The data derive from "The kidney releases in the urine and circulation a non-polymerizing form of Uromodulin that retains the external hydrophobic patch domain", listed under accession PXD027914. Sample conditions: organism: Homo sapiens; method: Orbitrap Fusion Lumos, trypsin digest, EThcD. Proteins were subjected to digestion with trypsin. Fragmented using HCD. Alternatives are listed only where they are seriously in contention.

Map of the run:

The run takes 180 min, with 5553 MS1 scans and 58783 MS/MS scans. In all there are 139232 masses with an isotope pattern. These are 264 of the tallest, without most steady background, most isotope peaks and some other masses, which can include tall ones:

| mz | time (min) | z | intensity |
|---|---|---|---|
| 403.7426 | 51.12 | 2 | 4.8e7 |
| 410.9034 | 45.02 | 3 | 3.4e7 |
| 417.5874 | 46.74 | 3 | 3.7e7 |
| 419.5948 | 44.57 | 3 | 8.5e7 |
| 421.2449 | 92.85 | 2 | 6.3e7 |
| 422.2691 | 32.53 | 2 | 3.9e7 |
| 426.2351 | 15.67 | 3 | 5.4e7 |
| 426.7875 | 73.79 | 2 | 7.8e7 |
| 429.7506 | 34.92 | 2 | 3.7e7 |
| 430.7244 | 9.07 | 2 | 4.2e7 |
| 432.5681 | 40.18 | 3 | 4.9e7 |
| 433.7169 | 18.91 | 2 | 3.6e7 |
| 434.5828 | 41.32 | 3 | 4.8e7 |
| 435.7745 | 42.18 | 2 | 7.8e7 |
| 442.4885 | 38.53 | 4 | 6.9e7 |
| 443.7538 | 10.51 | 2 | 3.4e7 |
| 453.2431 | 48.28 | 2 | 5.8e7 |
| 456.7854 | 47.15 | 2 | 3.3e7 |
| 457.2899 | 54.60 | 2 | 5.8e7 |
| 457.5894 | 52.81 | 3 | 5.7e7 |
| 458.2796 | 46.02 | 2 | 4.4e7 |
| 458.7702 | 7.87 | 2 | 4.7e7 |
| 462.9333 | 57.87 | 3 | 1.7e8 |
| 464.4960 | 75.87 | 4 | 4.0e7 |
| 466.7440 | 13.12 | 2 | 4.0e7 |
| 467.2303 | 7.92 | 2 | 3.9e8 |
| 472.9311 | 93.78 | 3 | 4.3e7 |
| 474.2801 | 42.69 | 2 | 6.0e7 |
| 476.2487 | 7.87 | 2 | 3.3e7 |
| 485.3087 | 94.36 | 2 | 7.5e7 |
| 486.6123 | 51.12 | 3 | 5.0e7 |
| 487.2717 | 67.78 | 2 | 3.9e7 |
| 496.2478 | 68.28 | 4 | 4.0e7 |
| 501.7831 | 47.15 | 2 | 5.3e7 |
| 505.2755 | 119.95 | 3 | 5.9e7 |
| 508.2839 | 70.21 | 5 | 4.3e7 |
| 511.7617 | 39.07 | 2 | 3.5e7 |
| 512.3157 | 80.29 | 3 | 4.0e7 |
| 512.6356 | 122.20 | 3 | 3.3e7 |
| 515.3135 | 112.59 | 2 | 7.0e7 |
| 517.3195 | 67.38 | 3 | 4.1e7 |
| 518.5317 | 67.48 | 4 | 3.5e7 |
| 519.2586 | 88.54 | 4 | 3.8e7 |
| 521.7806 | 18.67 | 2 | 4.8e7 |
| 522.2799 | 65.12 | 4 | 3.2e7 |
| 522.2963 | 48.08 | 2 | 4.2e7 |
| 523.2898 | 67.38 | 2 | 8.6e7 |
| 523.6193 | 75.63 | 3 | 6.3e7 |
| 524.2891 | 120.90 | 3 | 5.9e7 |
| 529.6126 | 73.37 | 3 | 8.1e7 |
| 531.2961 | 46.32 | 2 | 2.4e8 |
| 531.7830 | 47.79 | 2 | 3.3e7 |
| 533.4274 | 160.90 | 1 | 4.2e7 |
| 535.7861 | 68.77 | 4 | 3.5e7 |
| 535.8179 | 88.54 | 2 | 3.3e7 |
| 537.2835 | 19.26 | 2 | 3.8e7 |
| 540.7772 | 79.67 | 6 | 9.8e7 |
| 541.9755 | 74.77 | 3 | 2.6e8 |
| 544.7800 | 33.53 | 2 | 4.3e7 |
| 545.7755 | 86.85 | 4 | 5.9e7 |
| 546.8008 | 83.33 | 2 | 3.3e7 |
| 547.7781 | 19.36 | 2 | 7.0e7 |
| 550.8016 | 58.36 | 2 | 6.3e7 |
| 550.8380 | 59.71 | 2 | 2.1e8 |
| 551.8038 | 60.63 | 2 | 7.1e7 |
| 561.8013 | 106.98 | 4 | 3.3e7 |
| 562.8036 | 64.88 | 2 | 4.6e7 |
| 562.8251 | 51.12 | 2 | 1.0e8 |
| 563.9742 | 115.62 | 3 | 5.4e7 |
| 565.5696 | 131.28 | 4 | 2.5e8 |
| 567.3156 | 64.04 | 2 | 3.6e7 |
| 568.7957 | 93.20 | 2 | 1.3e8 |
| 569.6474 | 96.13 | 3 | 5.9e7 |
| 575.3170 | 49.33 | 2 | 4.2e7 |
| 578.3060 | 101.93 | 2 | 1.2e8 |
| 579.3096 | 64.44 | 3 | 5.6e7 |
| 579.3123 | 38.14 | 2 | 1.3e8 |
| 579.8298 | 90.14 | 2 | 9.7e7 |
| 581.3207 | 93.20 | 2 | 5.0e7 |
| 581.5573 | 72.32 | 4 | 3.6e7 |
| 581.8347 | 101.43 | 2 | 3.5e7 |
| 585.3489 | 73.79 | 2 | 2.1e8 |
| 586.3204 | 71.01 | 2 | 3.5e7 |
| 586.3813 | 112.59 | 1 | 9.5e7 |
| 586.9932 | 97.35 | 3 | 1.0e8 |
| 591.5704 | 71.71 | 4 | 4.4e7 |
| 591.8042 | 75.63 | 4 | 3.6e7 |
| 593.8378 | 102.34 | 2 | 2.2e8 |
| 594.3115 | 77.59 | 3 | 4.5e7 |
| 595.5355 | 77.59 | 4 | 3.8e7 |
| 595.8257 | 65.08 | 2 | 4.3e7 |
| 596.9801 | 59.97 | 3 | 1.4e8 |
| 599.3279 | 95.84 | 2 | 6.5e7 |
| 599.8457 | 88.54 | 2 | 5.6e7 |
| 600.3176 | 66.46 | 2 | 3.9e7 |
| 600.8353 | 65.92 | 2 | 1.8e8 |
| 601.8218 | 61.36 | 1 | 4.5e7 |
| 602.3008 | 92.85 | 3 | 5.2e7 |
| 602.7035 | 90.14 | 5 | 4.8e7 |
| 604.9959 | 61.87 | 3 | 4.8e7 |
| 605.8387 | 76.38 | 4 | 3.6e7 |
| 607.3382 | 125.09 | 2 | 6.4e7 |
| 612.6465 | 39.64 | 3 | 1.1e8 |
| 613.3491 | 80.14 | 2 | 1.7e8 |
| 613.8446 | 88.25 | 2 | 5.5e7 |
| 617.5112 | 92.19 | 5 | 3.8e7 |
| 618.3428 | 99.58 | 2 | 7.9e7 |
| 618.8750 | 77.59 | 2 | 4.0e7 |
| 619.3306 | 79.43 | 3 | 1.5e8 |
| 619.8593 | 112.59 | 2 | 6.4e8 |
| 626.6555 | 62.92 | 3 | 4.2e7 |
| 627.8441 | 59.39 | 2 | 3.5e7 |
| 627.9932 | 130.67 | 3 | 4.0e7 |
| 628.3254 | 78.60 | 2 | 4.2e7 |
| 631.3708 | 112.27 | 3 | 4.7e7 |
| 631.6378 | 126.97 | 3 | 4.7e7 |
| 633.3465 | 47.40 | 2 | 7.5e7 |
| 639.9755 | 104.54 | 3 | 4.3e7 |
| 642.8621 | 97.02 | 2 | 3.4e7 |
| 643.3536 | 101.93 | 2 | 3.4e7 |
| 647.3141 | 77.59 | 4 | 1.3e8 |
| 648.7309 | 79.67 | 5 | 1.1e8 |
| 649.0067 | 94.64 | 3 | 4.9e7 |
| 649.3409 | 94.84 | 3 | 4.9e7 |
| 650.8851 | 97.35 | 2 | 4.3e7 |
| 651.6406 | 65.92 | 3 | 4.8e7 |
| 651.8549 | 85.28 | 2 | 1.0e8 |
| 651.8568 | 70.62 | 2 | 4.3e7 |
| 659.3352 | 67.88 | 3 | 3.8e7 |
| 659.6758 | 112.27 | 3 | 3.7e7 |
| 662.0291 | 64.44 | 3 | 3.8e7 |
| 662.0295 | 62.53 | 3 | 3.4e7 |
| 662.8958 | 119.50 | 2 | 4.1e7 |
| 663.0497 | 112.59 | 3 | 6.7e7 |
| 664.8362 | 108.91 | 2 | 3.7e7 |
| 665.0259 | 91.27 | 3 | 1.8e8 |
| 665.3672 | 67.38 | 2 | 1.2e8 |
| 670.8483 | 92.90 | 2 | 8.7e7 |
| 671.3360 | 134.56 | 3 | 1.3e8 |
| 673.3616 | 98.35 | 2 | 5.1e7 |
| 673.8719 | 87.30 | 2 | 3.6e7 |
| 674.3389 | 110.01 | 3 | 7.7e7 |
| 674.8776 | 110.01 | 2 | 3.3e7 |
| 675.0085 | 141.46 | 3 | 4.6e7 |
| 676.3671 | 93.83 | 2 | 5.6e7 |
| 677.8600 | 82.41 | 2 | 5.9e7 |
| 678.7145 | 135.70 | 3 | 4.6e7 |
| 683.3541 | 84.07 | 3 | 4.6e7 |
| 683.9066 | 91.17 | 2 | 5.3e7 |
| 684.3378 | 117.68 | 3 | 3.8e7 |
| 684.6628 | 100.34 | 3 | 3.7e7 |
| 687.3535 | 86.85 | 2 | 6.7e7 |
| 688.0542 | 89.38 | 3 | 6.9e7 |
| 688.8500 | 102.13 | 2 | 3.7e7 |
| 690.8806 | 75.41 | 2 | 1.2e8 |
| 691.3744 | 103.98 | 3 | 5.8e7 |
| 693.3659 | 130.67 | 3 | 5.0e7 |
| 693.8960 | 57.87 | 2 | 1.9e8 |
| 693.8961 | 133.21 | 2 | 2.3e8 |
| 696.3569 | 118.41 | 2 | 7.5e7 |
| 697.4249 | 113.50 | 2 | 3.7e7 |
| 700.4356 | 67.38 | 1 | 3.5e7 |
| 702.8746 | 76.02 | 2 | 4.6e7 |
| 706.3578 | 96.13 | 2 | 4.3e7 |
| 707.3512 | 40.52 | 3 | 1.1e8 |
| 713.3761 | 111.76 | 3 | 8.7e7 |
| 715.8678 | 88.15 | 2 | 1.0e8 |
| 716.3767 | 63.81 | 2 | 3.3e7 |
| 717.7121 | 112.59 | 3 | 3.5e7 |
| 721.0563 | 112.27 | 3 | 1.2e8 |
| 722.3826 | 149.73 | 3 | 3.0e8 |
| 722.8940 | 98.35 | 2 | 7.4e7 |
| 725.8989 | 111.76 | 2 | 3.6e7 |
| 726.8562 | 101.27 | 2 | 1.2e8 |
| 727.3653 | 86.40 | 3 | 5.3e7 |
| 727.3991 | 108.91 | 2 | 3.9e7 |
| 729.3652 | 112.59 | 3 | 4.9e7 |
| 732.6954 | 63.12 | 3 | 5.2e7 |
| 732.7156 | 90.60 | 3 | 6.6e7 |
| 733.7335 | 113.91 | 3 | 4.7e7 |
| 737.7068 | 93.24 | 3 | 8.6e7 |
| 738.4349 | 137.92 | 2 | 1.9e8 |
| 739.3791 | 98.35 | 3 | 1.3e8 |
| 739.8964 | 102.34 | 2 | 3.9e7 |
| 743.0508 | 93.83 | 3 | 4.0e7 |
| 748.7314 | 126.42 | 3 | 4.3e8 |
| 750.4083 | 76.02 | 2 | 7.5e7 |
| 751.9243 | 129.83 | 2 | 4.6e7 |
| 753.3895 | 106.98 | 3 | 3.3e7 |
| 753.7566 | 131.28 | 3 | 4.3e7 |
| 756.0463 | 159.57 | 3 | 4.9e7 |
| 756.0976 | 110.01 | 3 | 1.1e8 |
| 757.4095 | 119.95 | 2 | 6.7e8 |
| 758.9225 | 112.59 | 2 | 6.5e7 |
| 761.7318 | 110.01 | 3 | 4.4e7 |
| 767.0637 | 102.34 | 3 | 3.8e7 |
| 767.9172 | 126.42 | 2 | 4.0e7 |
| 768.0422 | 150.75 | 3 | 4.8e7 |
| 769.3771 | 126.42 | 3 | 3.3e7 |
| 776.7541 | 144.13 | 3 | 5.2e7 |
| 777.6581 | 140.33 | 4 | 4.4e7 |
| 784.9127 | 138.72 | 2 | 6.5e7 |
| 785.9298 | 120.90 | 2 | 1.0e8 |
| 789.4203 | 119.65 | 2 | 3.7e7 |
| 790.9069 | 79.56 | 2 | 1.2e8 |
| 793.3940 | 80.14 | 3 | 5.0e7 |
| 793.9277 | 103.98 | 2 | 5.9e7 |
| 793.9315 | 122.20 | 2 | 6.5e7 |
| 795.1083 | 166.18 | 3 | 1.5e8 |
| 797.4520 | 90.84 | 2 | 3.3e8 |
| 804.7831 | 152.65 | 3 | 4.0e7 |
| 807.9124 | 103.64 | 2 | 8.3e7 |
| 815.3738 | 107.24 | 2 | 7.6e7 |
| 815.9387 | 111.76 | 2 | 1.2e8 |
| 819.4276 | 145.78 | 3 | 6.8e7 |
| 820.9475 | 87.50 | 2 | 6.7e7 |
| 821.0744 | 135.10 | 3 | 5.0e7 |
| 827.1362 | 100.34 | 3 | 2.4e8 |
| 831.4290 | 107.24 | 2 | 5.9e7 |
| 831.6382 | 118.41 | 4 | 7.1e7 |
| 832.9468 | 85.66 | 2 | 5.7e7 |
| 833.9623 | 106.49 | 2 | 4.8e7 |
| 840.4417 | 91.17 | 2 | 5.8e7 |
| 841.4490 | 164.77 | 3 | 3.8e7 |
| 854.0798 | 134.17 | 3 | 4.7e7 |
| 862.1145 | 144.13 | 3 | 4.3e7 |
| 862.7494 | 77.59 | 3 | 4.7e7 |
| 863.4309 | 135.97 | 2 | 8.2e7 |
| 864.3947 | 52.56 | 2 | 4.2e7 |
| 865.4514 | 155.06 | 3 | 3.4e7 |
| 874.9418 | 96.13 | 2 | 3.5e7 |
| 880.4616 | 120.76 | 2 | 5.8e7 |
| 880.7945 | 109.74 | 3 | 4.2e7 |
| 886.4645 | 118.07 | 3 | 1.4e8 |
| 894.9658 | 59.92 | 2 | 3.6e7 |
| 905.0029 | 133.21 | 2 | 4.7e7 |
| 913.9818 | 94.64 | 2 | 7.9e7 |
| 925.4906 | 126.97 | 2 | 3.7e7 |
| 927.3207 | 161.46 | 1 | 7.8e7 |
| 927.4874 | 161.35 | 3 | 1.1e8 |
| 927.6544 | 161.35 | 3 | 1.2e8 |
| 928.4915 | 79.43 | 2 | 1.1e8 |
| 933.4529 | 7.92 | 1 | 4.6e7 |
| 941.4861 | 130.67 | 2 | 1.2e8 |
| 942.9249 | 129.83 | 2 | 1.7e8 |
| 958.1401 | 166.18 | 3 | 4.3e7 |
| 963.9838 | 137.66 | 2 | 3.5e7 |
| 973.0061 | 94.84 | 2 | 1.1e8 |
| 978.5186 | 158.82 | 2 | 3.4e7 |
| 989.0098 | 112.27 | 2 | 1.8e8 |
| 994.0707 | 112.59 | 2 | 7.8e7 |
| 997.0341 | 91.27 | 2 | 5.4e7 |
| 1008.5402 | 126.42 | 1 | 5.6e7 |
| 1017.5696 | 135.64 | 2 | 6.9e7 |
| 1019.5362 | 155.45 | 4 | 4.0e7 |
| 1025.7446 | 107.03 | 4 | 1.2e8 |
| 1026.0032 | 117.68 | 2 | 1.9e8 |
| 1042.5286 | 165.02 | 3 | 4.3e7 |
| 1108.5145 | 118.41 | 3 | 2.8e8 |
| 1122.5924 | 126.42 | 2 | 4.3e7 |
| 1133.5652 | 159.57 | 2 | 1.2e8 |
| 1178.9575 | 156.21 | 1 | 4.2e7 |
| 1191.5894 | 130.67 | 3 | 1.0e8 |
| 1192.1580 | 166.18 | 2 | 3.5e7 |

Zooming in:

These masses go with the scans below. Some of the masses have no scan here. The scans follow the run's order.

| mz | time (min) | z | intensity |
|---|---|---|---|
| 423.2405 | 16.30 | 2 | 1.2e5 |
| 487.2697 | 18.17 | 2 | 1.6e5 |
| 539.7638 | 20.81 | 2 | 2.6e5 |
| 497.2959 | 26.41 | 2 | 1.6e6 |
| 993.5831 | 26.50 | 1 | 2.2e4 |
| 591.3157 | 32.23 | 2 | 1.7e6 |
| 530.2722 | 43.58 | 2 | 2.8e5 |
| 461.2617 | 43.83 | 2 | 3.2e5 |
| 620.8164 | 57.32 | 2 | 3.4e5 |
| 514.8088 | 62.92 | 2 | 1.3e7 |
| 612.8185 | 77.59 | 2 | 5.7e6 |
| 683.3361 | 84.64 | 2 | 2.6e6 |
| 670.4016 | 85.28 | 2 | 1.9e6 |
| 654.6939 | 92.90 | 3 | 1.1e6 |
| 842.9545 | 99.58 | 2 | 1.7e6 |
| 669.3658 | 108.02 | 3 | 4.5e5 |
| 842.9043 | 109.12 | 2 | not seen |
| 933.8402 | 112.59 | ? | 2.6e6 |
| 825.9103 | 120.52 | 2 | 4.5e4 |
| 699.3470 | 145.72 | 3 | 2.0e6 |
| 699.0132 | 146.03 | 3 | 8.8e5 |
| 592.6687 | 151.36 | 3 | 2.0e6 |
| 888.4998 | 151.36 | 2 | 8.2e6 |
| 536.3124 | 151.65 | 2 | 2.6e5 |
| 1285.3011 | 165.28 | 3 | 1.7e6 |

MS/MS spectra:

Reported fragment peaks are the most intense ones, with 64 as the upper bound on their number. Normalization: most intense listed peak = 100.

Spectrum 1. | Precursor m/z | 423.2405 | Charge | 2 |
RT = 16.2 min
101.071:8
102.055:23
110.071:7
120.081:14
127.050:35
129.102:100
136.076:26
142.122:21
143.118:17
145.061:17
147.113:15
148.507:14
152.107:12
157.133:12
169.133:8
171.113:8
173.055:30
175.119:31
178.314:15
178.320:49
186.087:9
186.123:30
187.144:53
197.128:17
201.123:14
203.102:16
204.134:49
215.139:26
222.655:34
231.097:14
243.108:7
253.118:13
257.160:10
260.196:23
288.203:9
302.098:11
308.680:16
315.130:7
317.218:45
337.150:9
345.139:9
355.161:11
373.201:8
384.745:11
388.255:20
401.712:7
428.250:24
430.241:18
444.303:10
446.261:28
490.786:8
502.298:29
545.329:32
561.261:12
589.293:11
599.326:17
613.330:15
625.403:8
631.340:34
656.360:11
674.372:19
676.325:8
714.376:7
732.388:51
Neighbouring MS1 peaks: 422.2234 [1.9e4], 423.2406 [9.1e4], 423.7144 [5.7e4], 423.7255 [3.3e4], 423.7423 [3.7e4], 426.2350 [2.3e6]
Best hit: LTENAGKL
How sure: 0.99
Labelled peaks: Imm-E 102.06, a2 187.14, b2-H2O 197.13, b2 215.14, int. NAG 243.11, int. AGK 257.16, y2 260.20, int. ENA 315.13, y3 317.22, int. TEN 345.14, y4 388.26, y5 502.30, y6-H2O 613.33, y6 631.34, b7 714.38, y7 732.39

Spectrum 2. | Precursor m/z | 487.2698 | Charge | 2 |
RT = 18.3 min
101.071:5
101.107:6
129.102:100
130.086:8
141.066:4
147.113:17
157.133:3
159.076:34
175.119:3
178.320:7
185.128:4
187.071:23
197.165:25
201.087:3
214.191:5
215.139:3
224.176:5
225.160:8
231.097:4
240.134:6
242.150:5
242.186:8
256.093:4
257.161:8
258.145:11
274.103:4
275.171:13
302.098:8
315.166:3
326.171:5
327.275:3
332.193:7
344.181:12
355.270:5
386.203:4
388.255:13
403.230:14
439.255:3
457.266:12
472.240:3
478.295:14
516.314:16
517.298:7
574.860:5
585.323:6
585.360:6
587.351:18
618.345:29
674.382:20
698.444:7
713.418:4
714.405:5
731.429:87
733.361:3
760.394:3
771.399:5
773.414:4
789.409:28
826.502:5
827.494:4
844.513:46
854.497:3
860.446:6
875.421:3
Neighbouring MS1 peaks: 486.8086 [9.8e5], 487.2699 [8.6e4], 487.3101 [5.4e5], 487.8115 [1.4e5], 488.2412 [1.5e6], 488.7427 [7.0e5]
Best hit: LSGELAQAGK
How sure: 0.90
Labelled peaks: Imm-Q 101.07, Imm-K 101.11, y1-H2O 129.10, y1-NH3 130.09, y1 147.11, b3-H2O 240.13, y3-H2O 257.16, b3 258.15, y3 275.17, y4-NH3 386.20, y4 403.23, y6 587.35, y8 773.41, y9 860.45
Further peaks fit a co-eluting peptide: KLLTELQK/2 at m/z 486.81, with b2 242.19, b3 355.27, y3 388.26, y4 517.30, b5 585.36, y5 618.35, b6 698.44, y6 731.43, b7 826.50, y7 844.51

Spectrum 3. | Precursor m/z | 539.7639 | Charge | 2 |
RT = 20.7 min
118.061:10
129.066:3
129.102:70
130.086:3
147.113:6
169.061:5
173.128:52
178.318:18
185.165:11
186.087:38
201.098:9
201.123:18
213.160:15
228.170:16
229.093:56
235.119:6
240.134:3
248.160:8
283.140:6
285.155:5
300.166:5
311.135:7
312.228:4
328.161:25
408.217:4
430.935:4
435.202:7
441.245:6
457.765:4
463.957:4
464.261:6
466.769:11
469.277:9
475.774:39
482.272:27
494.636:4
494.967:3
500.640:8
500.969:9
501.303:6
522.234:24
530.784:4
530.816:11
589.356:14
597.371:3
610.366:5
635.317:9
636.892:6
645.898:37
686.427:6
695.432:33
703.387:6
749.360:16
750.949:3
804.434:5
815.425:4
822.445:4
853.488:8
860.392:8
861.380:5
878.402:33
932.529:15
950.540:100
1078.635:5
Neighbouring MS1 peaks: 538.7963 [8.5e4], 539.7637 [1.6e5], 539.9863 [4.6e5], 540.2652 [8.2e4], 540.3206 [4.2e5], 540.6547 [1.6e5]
Best hit: SLENISC[Carbamidomethyl]QK
How sure: 0.50
Also possible: SLENLSC[Carbamidomethyl]QK (0.50)
These differ only by I and L, which have the same mass.
Labelled peaks (top candidate): y1-H2O 129.10, y1-NH3 130.09, y1 147.11, a2 173.13, b2 201.12, y3 435.20, y4 522.23, y5 635.32, y6 749.36, y7-H2O 860.39, y7-NH3 861.38, y7 878.40

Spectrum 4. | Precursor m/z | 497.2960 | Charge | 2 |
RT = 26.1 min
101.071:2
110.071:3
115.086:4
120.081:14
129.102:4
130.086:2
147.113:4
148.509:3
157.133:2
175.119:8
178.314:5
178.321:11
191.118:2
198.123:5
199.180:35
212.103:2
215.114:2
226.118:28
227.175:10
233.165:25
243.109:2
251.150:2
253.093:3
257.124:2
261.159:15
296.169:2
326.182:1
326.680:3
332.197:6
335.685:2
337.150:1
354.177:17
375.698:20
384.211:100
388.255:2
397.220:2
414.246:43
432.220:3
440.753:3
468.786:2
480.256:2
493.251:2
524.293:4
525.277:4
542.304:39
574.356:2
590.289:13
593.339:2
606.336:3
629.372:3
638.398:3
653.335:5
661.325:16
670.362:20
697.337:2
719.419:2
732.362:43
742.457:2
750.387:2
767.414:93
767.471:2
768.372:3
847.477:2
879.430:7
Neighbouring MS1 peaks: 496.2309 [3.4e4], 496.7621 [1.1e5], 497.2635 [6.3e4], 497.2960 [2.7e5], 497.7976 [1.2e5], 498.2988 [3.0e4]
Best hit: LLPQQPAAR
How sure: 0.98
Labelled peaks: Imm-Q 101.07, y1 175.12, int. PQ-CO 198.12, a2 199.18, int. PQ 226.12, b2 227.18, int. QQ 257.12, y6(2+) 335.69, int. PQQ 354.18, y7-NH3(2+) 375.70, y7(2+) 384.21, y4-NH3 397.22, y4 414.25, y8(2+) 440.75, y5-NH3 525.28, y5 542.30, y6-NH3 653.34, y6 670.36, y7-NH3 750.39, y7 767.41

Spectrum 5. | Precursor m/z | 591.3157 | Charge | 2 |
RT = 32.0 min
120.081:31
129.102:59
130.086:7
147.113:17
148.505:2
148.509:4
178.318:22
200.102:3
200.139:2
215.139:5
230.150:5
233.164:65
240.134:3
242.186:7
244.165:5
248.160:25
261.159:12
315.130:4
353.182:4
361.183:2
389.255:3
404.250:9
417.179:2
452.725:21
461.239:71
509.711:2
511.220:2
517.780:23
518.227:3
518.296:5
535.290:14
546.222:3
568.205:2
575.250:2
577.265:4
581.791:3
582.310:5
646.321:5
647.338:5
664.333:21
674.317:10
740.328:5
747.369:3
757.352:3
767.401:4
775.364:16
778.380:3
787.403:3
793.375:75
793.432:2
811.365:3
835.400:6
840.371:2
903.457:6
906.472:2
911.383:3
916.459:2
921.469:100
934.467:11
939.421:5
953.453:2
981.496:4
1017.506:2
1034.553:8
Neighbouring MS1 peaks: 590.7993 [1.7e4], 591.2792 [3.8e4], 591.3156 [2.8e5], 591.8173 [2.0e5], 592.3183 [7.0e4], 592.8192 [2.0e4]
Best hit: FLKEEMGVTK
How sure: 0.99
Labelled peaks: Imm-F 120.08, y1-H2O 129.10, y1-NH3 130.09, y1 147.11, y2-H2O 230.15, a2 233.16, int. LK 242.19, y2 248.16, b2 261.16, b3 389.26, y4 404.25, int. EMGV 417.18, y8-NH3(2+) 452.73, y8(2+) 461.24, y9(2+) 517.78, int. KEEM 518.23, b4 518.30, y5 535.29, p-H2O(2+) 582.31, y6-H2O 646.32, b5 647.34, y6 664.33, y7-H2O 775.36, b6 778.38, y7 793.38, b7 835.40, y8-H2O 903.46, a8 906.47, b8-H2O 916.46, y8 921.47, b8 934.47, b9-H2O 1017.51, y9 1034.55

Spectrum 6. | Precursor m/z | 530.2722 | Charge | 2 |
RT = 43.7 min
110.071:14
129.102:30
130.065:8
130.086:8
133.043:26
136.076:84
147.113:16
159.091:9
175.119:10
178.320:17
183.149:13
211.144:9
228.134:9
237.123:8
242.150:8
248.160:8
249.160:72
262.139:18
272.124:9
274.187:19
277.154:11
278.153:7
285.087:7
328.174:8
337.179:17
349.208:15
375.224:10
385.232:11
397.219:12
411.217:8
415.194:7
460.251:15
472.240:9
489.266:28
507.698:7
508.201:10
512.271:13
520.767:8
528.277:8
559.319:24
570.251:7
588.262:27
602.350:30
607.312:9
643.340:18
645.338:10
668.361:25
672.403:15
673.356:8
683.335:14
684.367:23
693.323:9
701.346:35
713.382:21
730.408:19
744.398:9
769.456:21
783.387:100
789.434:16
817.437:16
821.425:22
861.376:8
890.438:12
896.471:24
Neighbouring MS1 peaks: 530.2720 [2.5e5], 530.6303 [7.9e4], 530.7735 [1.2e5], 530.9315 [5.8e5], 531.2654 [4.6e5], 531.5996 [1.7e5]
Best hit: YLDGVYTTK
How sure: 0.98
Labelled peaks: y1-H2O 129.10, y1-NH3 130.09, Imm-Y 136.08, y1 147.11, y2 248.16, a2 249.16, int. DGV 272.12, b2 277.15, y3 349.21, y4 512.27, y6 668.36, b6-H2O 693.32, y7 783.39, y8 896.47

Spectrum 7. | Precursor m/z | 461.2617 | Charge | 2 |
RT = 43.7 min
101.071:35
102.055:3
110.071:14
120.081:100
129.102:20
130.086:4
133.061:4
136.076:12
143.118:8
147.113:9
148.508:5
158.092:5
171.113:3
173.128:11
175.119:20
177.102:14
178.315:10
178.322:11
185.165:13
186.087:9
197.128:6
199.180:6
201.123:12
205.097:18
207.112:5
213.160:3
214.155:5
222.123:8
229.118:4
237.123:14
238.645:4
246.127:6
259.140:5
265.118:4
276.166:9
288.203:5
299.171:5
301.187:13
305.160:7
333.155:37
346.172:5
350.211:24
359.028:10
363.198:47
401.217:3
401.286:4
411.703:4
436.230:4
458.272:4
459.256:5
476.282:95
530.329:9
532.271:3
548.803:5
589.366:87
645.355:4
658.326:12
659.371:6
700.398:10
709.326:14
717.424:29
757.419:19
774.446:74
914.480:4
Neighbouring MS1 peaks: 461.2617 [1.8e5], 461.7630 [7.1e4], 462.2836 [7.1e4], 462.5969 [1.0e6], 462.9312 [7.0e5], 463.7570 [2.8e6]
Best hit: FGQILSTR
How sure: 0.75
Also possible: FGQLLSTR (0.25)
These differ only by I and L, which have the same mass.
Labelled peaks (top candidate): Imm-Q 101.07, Imm-F 120.08, y1-NH3 158.09, int. LS-CO 173.13, y1 175.12, a2 177.10, int. GQ 186.09, int. LS 201.12, b2 205.10, y4(2+) 238.65, y2-NH3 259.14, y2 276.17, int. GQI 299.17, a3 305.16, b3 333.16, y3-NH3 346.17, y6-H2O(2+) 350.21, y3 363.20, y4-H2O 458.27, y4-NH3 459.26, y4 476.28, y5 589.37, y6-NH3 700.40, y6 717.42, y7-NH3 757.42, y7 774.45

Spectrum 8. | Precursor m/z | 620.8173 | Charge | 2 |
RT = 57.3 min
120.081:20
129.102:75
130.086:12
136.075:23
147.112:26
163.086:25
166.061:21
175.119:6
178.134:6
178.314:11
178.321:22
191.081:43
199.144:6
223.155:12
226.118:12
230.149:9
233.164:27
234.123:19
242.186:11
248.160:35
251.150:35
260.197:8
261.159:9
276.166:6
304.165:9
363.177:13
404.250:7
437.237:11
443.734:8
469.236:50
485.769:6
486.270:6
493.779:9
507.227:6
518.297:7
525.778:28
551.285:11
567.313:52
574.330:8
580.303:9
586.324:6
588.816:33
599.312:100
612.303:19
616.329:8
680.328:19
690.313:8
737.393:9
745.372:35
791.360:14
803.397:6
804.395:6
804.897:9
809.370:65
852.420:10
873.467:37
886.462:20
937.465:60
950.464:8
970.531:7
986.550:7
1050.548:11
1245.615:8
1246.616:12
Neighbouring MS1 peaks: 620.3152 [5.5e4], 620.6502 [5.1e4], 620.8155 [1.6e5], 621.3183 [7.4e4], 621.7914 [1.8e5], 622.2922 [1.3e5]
Relative to scan 5, this peptide measures about 59.00 Da heavier. Recurring here: scan 5's y1, y2 and y4.
Best hit: [Carbamyl]-FLKEEM[Oxidation]GVTK
How sure: 0.90
Labelled peaks: Imm-F 120.08, y1-H2O 129.10, y1-NH3 130.09, y1 147.11, a1 163.09, b1 191.08, y2-H2O 230.15, y2 248.16, b2 304.17, y4 404.25, y8-CH4SO(2+) 437.24, y8(2+) 469.24, y9-CH4SO(2+) 493.78, y9(2+) 525.78, y5 551.29, p-CH4SO(2+) 588.82, p-NH3(2+) 612.30, y6-CH4SO 616.33, y6 680.33, y7-CH4SO 745.37, y7-H2O 791.36, y7 809.37, y8-CH4SO 873.47, y8 937.47, y9-CH4SO 986.55, y9 1050.55

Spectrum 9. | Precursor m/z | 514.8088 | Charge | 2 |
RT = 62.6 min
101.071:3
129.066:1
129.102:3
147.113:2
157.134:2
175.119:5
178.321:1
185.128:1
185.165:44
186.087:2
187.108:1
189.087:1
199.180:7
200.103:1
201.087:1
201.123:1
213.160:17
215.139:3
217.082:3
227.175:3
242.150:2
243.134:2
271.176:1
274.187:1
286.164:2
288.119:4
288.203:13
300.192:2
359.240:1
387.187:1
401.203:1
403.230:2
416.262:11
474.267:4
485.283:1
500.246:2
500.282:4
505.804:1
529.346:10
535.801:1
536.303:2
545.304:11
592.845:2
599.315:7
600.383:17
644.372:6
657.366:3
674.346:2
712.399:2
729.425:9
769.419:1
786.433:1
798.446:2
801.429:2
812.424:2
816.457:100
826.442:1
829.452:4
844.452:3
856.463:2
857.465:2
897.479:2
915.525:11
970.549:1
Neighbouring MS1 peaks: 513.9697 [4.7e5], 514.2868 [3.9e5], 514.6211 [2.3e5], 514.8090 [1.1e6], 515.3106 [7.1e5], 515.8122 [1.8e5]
Best hit: IVSEALGALR
How sure: 0.99
Labelled peaks: int. GA-CO 101.07, int. GA 129.07, int. AL-CO 157.13, y1 175.12, int. AL 185.13, a2 185.17, int. VS 187.11, int. SE-CO 189.09, int. EA 201.09, b2 213.16, int. SE 217.08, int. ALG 242.15, y2-NH3 271.18, int. SEA 288.12, y2 288.20, b3 300.19, y3 359.24, int. VSEA 387.19, int. SEAL 401.20, y4 416.26, p-H2O(2+) 505.80, y5 529.35, y6 600.38, y7-NH3 712.40, y7 729.43, y8-H2O 798.45, y8 816.46, y9 915.53

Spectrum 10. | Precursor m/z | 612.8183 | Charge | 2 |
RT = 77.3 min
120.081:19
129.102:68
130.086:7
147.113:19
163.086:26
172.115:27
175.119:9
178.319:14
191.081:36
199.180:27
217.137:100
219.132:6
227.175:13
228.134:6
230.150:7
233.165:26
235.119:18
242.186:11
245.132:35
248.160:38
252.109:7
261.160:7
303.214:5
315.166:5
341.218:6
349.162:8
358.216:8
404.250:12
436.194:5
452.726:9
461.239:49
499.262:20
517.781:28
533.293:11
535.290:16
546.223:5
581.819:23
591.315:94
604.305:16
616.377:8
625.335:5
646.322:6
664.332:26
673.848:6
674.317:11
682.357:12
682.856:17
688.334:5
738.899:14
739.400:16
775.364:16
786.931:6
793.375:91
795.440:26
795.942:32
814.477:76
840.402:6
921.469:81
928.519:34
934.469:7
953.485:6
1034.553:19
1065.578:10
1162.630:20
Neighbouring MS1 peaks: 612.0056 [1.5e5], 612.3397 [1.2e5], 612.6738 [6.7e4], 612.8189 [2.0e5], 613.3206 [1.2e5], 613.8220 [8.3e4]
Against scan 8, this peptide measures about 16.00 Da lighter. Recurring here: scan 8's b1, y1, y2 and y4. Moved by the same mass, divided by the ion's charge: scan 8's y5 to 535.29, y6 to 664.33, y7 to 793.38, y8 to 921.47, y8(2+) to 461.24.
Best hit: [Carbamyl]-FLKEEMGVTK
How sure: 0.90
Labelled peaks: Imm-F 120.08, y1-H2O 129.10, y1-NH3 130.09, y1 147.11, a1 163.09, b1 191.08, y2-H2O 230.15, y2 248.16, y4 404.25, y8-NH3(2+) 452.73, y8(2+) 461.24, y9(2+) 517.78, y5 535.29, p-NH3(2+) 604.31, y6-H2O 646.32, y6 664.33, y7-H2O 775.36, y7 793.38, y8 921.47, y9 1034.55

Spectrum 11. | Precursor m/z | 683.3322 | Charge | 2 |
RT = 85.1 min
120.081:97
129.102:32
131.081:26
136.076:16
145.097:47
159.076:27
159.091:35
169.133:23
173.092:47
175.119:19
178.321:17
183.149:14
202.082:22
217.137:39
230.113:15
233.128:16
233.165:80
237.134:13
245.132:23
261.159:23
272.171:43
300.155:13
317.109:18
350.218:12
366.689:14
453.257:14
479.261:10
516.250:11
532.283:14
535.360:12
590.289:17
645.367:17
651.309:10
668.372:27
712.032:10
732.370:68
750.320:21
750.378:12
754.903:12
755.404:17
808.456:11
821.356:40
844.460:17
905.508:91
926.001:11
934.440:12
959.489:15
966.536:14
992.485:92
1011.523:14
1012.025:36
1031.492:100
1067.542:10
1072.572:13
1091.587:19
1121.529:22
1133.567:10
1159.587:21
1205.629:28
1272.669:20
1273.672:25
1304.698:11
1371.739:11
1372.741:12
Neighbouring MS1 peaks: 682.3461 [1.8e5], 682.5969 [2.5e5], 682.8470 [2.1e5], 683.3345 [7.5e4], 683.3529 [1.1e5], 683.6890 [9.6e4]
Best hit: LMEPYPSMLER
How sure: 0.90
Labelled peaks: Imm-Y 136.08, y1 175.12, a2 217.14, b2 245.13, y6(2+) 366.69, y6 732.37, y8 992.49, y9 1121.53
Further peaks fit a co-eluting peptide: SAAASVGDDHHAWHTLLDQALTQQR/4 at m/z 682.84, with b2 159.08, b3 230.11, y4 532.28, y5 645.37, y7 844.46, y8 959.49, y9 1072.57

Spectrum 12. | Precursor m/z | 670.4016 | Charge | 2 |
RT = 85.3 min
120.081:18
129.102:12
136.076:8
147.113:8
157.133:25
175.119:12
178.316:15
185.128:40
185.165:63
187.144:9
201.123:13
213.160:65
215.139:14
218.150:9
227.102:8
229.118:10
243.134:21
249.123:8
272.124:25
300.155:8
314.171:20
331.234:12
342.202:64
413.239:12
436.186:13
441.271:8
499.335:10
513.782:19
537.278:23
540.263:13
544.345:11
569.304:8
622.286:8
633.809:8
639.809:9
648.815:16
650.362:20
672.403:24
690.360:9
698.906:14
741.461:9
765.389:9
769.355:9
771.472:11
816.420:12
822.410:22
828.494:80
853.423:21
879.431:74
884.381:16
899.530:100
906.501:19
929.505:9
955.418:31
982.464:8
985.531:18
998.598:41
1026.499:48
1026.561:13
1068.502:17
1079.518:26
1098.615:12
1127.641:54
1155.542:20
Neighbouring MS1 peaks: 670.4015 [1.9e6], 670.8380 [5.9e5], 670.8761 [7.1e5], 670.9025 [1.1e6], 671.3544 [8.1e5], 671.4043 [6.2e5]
Best hit: VLEVAGVQNVLAK
How sure: 0.99
Labelled peaks: y1-H2O 129.10, y1 147.11, int. LA-CO 157.13, int. LA 185.13, a2 185.17, y2-NH3 201.12, b2 213.16, int. LE-CO 215.14, y2 218.15, int. EV 229.12, int. LE 243.13, int. EVA 300.16, y3 331.23, b3 342.20, int. LEVA 413.24, b4 441.27, y5 544.35, y6 672.40, y7 771.47, y8 828.49, y9 899.53, y10 998.60, y11 1127.64

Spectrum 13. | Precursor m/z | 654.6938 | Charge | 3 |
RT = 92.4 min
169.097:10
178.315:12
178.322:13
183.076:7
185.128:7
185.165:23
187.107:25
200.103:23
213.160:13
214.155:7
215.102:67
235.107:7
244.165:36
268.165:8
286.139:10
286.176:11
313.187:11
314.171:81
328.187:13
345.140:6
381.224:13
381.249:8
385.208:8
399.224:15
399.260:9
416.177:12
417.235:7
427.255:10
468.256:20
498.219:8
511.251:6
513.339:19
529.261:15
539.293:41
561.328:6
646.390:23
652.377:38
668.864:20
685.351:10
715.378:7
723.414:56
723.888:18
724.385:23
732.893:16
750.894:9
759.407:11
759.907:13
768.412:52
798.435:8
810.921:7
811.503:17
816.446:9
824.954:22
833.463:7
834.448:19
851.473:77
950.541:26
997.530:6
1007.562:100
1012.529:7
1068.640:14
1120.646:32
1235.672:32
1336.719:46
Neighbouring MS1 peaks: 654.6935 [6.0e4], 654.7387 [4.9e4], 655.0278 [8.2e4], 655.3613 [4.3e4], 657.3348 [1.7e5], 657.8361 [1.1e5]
Best hit: VDVIAQTDLGVQALASHPK
How sure: 0.98
Labelled peaks: int. IA 185.13, int. VI-CO 185.17, a2 187.11, int. AQ 200.10, int. VI 213.16, b2 215.10, y2 244.17, int. DLG 286.14, a3 286.18, int. IAQ 313.19, b3 314.17, int. DVI 328.19, int. QTD 345.14, y3 381.22, int. DLGV 385.21, int. DVIA 399.22, a4 399.26, int. AQTD 416.18, y8-H2O(2+) 417.24, b4 427.26, y4 468.26, y5 539.29, y6 652.38, y13(2+) 668.86, y7 723.41, y14-H2O(2+) 723.89, y14-NH3(2+) 724.39, y14(2+) 732.89, y15-H2O(2+) 759.41, y15-H2O(2+) M+1 759.91, y15(2+) 768.41, y16-NH3(2+) 816.45, y16(2+) 824.95, y8-H2O 833.46, y8-NH3 834.45, y8 851.47, y9 950.54, y10 1007.56, b10 1012.53, y11 1120.65, y12 1235.67, y13 1336.72

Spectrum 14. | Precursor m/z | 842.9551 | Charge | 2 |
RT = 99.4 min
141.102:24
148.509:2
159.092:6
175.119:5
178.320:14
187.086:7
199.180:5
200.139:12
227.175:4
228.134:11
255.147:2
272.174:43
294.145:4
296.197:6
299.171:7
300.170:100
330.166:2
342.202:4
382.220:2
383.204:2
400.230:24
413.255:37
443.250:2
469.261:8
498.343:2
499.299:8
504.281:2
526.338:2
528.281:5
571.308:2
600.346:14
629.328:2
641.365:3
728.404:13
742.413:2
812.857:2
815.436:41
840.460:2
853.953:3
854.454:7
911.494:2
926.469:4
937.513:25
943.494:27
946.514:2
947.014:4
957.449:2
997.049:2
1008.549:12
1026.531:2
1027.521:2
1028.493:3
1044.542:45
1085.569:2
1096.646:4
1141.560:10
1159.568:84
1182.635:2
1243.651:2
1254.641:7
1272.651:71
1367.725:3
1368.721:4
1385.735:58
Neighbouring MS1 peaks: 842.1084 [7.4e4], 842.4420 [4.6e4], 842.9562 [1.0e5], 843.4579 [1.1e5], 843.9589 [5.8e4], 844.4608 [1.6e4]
Best hit: IWLLDTQSQTVQPR
How sure: 0.50
Also possible: IWILDTQSQTVQPR (0.50)
These differ only by I and L, which have the same mass.
Labelled peaks (top candidate): Imm-W 159.09, y1 175.12, int. LL-CO 199.18, int. VQ-CO 200.14, int. LL 227.18, int. VQ 228.13, y2-NH3 255.15, y2 272.17, b2 300.17, int. LDT 330.17, int. LLD 342.20, y3-H2O 382.22, y3-NH3 383.20, y3 400.23, b3 413.26, int. LLDT 443.25, a4 498.34, y4 499.30, b4 526.34, int. WLLD 528.28, y5 600.35, b5 641.37, y6 728.40, b6 742.41, y7 815.44, y8-NH3 926.47, y8 943.49, y9-H2O 1026.53, y9-NH3 1027.52, y9 1044.54, b9 1085.57, y10-H2O 1141.56, y10 1159.57, y11-H2O 1254.64, y11 1272.65, y12-H2O 1367.73, y12-NH3 1368.72, y12 1385.74

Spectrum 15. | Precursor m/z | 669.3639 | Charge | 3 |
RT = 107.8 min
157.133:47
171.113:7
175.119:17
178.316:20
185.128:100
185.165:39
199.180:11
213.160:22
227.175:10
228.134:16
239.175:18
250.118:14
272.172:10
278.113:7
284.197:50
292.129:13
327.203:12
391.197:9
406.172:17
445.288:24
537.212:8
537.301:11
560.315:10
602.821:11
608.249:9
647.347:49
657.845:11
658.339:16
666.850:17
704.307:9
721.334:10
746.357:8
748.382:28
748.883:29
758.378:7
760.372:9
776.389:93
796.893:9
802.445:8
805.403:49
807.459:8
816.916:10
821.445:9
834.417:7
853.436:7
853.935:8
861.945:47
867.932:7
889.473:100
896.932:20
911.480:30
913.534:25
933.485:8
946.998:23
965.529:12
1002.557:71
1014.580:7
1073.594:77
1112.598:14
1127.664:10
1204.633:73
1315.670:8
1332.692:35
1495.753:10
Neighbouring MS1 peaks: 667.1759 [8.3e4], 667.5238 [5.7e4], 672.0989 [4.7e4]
Best hit: IAVLNYQMALLESDAAKR
How sure: 0.99
Labelled peaks: a2 157.13, int. AV 171.11, y1 175.12, b2 185.13, int. VL-CO 185.17, int. LL-CO 199.18, int. VL 213.16, int. LL 227.18, int. LN 228.13, int. NY-CO 250.12, int. NY 278.11, b3 284.20, int. YQ 292.13, int. VLN 327.20, int. LNY 391.20, int. NYQ 406.17, y4 445.29, int. NYQM 537.21, y10(2+) 537.30, y5 560.32, y11(2+) 602.82, y6 647.35, y12-H2O(2+) 657.85, y12-NH3(2+) 658.34, y12(2+) 666.85, y13(2+) 748.38, y13(2+) M+1 748.88, y7-H2O 758.38, y7 776.39, y14-NH3(2+) 796.89, b7 802.45, y14(2+) 805.40, y15-NH3(2+) 853.44, y15-NH3(2+) M+1 853.94, y15(2+) 861.95, y8 889.47, y16(2+) 911.48, b8 933.49, y17(2+) 947.00, y9 1002.56, y10 1073.59, y11 1204.63, y12-NH3 1315.67, y12 1332.69, y13 1495.75

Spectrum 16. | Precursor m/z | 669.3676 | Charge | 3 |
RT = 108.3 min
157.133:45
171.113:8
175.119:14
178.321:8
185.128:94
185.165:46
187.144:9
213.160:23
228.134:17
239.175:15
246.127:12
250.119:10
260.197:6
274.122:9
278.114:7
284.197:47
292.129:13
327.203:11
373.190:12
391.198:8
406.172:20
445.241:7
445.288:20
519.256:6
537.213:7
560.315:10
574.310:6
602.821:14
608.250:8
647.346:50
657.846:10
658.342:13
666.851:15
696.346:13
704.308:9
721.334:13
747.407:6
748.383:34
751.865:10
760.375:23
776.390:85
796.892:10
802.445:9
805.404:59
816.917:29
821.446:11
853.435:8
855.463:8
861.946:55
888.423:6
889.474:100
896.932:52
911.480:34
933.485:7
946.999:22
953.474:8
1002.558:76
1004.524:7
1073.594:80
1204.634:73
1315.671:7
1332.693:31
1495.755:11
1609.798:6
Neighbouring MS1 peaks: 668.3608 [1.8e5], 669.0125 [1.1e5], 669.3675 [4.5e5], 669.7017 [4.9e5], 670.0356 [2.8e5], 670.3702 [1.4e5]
Same precursor as scan 15 and at about the same time. Shared peaks include that scan's y12, y12(2+), y13, y13(2+), y14(2+), y15(2+), y16(2+) and y17(2+).
Best hit: IAVLNYQMALLESDAAKR
How sure: 0.90
Labelled peaks: a2 157.13, int. AV 171.11, y1 175.12, b2 185.13, int. VL-CO 185.17, int. VL 213.16, int. LN 228.13, int. NY-CO 250.12, int. NY 278.11, b3 284.20, int. YQ 292.13, int. VLN 327.20, int. LNY 391.20, int. NYQ 406.17, y8(2+) 445.24, y4 445.29, int. LNYQ 519.26, int. NYQM 537.21, y5 560.32, y11(2+) 602.82, y6 647.35, y12-H2O(2+) 657.85, y12-NH3(2+) 658.34, y12(2+) 666.85, y13(2+) 748.38, y7 776.39, y14-NH3(2+) 796.89, b7 802.45, y14(2+) 805.40, y15-NH3(2+) 853.44, y15(2+) 861.95, y8 889.47, y16(2+) 911.48, b8 933.49, y17(2+) 947.00, y9 1002.56, b9 1004.52, y10 1073.59, y11 1204.63, y12-NH3 1315.67, y12 1332.69, y13 1495.76, y14 1609.80

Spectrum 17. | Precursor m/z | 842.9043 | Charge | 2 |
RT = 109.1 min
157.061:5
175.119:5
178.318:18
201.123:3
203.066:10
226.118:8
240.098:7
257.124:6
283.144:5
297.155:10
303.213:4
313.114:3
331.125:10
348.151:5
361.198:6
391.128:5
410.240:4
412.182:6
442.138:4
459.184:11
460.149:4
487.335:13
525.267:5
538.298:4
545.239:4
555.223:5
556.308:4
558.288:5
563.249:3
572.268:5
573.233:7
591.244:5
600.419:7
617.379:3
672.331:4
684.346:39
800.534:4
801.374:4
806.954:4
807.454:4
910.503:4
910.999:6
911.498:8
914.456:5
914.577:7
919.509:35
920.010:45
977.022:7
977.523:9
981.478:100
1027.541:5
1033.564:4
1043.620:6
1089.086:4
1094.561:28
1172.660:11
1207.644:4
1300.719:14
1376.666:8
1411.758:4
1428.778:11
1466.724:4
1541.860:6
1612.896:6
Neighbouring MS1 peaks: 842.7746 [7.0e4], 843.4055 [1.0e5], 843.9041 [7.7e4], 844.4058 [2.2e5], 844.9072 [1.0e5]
Best hit: SMGDSILPAEPPEWR
How sure: 0.99
Labelled peaks: y1 175.12, y2 361.20, b4 391.13, b5-H2O 460.15, a6 563.25, b6-H2O 573.23, b6 591.24, y5 684.35, b8 801.37, y8 981.48, y9 1094.56, y10 1207.64, y13 1466.72

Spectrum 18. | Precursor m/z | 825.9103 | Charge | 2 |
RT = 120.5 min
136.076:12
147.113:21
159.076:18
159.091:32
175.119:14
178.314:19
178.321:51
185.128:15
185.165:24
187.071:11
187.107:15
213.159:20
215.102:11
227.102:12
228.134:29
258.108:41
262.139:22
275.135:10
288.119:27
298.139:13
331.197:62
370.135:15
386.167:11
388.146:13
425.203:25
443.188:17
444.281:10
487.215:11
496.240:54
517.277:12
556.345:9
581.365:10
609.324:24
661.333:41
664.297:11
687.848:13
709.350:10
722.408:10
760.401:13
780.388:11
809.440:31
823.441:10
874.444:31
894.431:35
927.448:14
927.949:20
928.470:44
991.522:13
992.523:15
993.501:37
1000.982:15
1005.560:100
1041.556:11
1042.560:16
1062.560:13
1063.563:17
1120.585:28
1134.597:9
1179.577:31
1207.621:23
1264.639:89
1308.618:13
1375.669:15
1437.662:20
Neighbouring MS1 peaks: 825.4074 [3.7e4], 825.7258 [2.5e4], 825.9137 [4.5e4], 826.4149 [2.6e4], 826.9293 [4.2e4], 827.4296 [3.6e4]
Best hit: IVEEWVNAYLEER with an M+1 precursor
How sure: 0.99
Labelled peaks: Imm-Y 136.08, Imm-W 159.09, y1 175.12, a2 185.17, b2 213.16, y5 709.35, y6 780.39, y7 894.43, y8 993.50, y9 1179.58, y10 1308.62, y11 1437.66

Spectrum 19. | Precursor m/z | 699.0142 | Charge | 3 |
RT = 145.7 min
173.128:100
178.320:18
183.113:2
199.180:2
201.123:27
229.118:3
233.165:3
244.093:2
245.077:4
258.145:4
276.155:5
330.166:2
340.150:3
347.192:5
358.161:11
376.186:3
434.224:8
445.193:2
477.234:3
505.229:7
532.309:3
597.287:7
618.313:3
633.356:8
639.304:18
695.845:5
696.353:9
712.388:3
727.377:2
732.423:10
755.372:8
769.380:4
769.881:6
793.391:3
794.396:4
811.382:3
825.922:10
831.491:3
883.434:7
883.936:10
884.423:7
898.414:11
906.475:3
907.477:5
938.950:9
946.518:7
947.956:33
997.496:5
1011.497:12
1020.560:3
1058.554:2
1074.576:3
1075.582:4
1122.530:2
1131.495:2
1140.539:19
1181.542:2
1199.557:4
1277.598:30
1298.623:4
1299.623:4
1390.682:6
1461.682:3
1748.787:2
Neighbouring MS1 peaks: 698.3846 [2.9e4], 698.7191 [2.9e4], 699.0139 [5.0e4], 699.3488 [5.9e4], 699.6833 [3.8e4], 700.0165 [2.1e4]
Best hit: TVEDLFIHELSDVYSAEK
How sure: 0.99
Labelled peaks: a2 173.13, b2-H2O 183.11, b2 201.12, int. VE 229.12, int. ED 245.08, y2-H2O 258.15, y2 276.16, b3 330.17, int. EDL-H2O 340.15, y3 347.19, int. EDL 358.16, int. DLF 376.19, y4 434.22, b4 445.19, int. EDLF 505.23, y5 597.29, y11(2+) 639.30, y12(2+) 695.85, y6 696.35, y13(2+) 769.38, y13(2+) M+1 769.88, y7 811.38, y14(2+) 825.92, y15(2+) 883.43, y15(2+) M+1 883.94, y8 898.41, y16-H2O(2+) 938.95, y16(2+) 947.96, y17(2+) 997.50, y9 1011.50, y10-H2O 1122.53, y10 1140.54, y11 1277.60, y12 1390.68

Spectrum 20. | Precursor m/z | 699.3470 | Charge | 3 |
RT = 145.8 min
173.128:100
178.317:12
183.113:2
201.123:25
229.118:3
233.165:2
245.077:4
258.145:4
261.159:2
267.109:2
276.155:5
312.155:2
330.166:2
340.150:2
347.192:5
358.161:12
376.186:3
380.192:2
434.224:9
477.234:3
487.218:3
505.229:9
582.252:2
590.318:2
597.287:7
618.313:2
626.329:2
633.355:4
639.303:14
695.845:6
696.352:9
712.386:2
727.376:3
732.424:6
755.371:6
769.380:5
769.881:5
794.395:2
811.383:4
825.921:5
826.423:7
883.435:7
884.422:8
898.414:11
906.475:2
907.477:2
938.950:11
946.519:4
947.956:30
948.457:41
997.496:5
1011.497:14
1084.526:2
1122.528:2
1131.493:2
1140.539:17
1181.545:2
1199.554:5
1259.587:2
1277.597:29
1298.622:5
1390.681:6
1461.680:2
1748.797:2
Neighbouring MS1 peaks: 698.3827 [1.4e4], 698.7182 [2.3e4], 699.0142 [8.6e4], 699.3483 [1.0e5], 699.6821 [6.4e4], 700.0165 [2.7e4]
Best hit: TVEDLFIHELSDVYSAEK with an M+1 precursor
How sure: 0.99
Labelled peaks: a2 173.13, b2-H2O 183.11, b2 201.12, int. VE 229.12, int. LF-CO 233.17, int. ED 245.08, y2-H2O 258.15, int. LF 261.16, int. HE 267.11, y2 276.16, b3-H2O 312.16, b3 330.17, int. EDL-H2O 340.15, y3 347.19, int. EDL 358.16, int. DLF 376.19, int. IHE 380.19, y4 434.22, int. EDLF 505.23, y5 597.29, y11(2+) 639.30, y12(2+) 695.85, y6 696.35, y13(2+) 769.38, y13(2+) M+1 769.88, y7 811.38, y14(2+) 825.92, y14(2+) M+1 826.42, y15(2+) 883.44, y8 898.41, y16-H2O(2+) 938.95, y16(2+) 947.96, y16(2+) M+1 948.46, y17(2+) 997.50, y9 1011.50, b9 1084.53, y10-H2O 1122.53, y10 1140.54, y11-H2O 1259.59, y11 1277.60, y12 1390.68

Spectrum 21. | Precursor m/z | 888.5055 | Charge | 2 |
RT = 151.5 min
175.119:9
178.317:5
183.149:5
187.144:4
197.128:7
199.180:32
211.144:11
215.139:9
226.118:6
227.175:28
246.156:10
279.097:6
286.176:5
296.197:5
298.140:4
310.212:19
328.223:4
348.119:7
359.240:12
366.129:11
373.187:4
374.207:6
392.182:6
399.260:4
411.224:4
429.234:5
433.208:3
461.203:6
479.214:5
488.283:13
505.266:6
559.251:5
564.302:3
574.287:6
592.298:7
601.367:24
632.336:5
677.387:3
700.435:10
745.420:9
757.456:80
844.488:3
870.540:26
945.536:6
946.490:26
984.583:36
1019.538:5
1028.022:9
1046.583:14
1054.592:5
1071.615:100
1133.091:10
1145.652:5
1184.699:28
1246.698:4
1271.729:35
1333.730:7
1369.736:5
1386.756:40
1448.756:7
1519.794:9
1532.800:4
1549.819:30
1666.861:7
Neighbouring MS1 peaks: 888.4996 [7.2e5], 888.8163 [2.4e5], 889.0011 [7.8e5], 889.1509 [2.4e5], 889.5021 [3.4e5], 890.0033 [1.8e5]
Best hit: LLYDSLSNLGVLEIAR
How sure: 0.90
Labelled peaks: y1 175.12, a2 199.18, b2 227.18, y2 246.16, int. YD 279.10, int. YDS-H2O 348.12, y3 359.24, int. YDS 366.13, int. LYD 392.18, int. LYDS 479.21, y4 488.28, b4 505.27, a5 564.30, b5-H2O 574.29, b5 592.30, y5 601.37, y6 700.44, y7 757.46, y8 870.54, y9 984.58, b9 1019.54, y10-NH3 1054.59, y10 1071.62, y11 1184.70, y12 1271.73, y13-NH3 1369.74, y13 1386.76, y14-NH3 1532.80, y14 1549.82

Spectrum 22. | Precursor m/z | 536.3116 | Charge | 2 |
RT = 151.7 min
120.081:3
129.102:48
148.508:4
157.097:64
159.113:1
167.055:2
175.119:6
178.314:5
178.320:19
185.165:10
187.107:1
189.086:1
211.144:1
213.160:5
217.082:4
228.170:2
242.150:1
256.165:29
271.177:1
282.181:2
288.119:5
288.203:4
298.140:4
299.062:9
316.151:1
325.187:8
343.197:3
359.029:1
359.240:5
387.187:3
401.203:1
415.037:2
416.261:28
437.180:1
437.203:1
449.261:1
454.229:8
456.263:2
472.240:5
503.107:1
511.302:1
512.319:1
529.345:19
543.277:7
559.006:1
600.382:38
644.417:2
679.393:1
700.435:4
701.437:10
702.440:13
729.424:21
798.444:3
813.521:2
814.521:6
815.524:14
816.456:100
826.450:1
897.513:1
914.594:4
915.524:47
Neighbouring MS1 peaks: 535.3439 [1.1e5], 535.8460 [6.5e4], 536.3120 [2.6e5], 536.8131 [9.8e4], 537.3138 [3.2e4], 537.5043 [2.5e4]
Against scan 9, this peptide measures about 43.01 Da heavier. Recurring here: that scan's y2, y3, y4, y5, y6, y7, y8 and y9. Shifted by that mass: scan 9's b2 to 256.17, b3 to 343.20.
Best hit: [Carbamyl]-IVSEALGALR
How sure: 0.90
Labelled peaks: a1 129.10, b1 157.10, int. VS-CO 159.11, y1 175.12, int. VS 187.11, int. SE-CO 189.09, int. SE 217.08, a2 228.17, int. ALG 242.15, b2 256.17, y2-NH3 271.18, int. SEA 288.12, y2 288.20, int. VSE-H2O 298.14, int. VSE 316.15, b3-H2O 325.19, b3 343.20, y3 359.24, int. VSEA 387.19, int. SEAL 401.20, y4 416.26, y9-H2O(2+) 449.26, b4-H2O 454.23, b4 472.24, y5-NH3 512.32, y5 529.35, b5 543.28, y6 600.38, y7 729.42, y8-H2O 798.44, y8 816.46, y9 915.52

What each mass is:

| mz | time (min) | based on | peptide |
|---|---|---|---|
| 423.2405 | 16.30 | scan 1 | LTENAGKL |
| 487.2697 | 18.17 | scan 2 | LSGELAQAGK |
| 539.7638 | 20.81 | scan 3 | SLENISC[Carbamidomethyl]QK (I or L uncertain) |
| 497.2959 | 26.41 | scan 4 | LLPQQPAAR |
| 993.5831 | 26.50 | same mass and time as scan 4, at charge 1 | LLPQQPAAR |
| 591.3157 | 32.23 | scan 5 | FLKEEMGVTK |
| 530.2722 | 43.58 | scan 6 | YLDGVYTTK |
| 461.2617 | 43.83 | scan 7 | FGQILSTR (I or L uncertain) |
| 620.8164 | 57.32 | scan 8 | [Carbamyl]-FLKEEM[Oxidation]GVTK |
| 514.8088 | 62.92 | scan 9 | IVSEALGALR |
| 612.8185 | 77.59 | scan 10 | [Carbamyl]-FLKEEMGVTK |
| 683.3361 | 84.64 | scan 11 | LMEPYPSMLER |
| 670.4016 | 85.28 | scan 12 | VLEVAGVQNVLAK |
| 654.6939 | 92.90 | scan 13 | VDVIAQTDLGVQALASHPK |
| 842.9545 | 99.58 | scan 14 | IWLLDTQSQTVQPR (I or L uncertain) |
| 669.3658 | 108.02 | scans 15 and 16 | IAVLNYQMALLESDAAKR |
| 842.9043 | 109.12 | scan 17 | SMGDSILPAEPPEWR |
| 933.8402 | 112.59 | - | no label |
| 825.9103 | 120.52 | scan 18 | IVEEWVNAYLEER with an M+1 precursor |
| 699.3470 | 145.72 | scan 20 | TVEDLFIHELSDVYSAEK with an M+1 precursor |
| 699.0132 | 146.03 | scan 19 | TVEDLFIHELSDVYSAEK |
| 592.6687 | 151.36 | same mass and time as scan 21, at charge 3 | LLYDSLSNLGVLEIAR |
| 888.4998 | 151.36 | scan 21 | LLYDSLSNLGVLEIAR |
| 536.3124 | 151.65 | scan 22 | [Carbamyl]-IVSEALGALR |
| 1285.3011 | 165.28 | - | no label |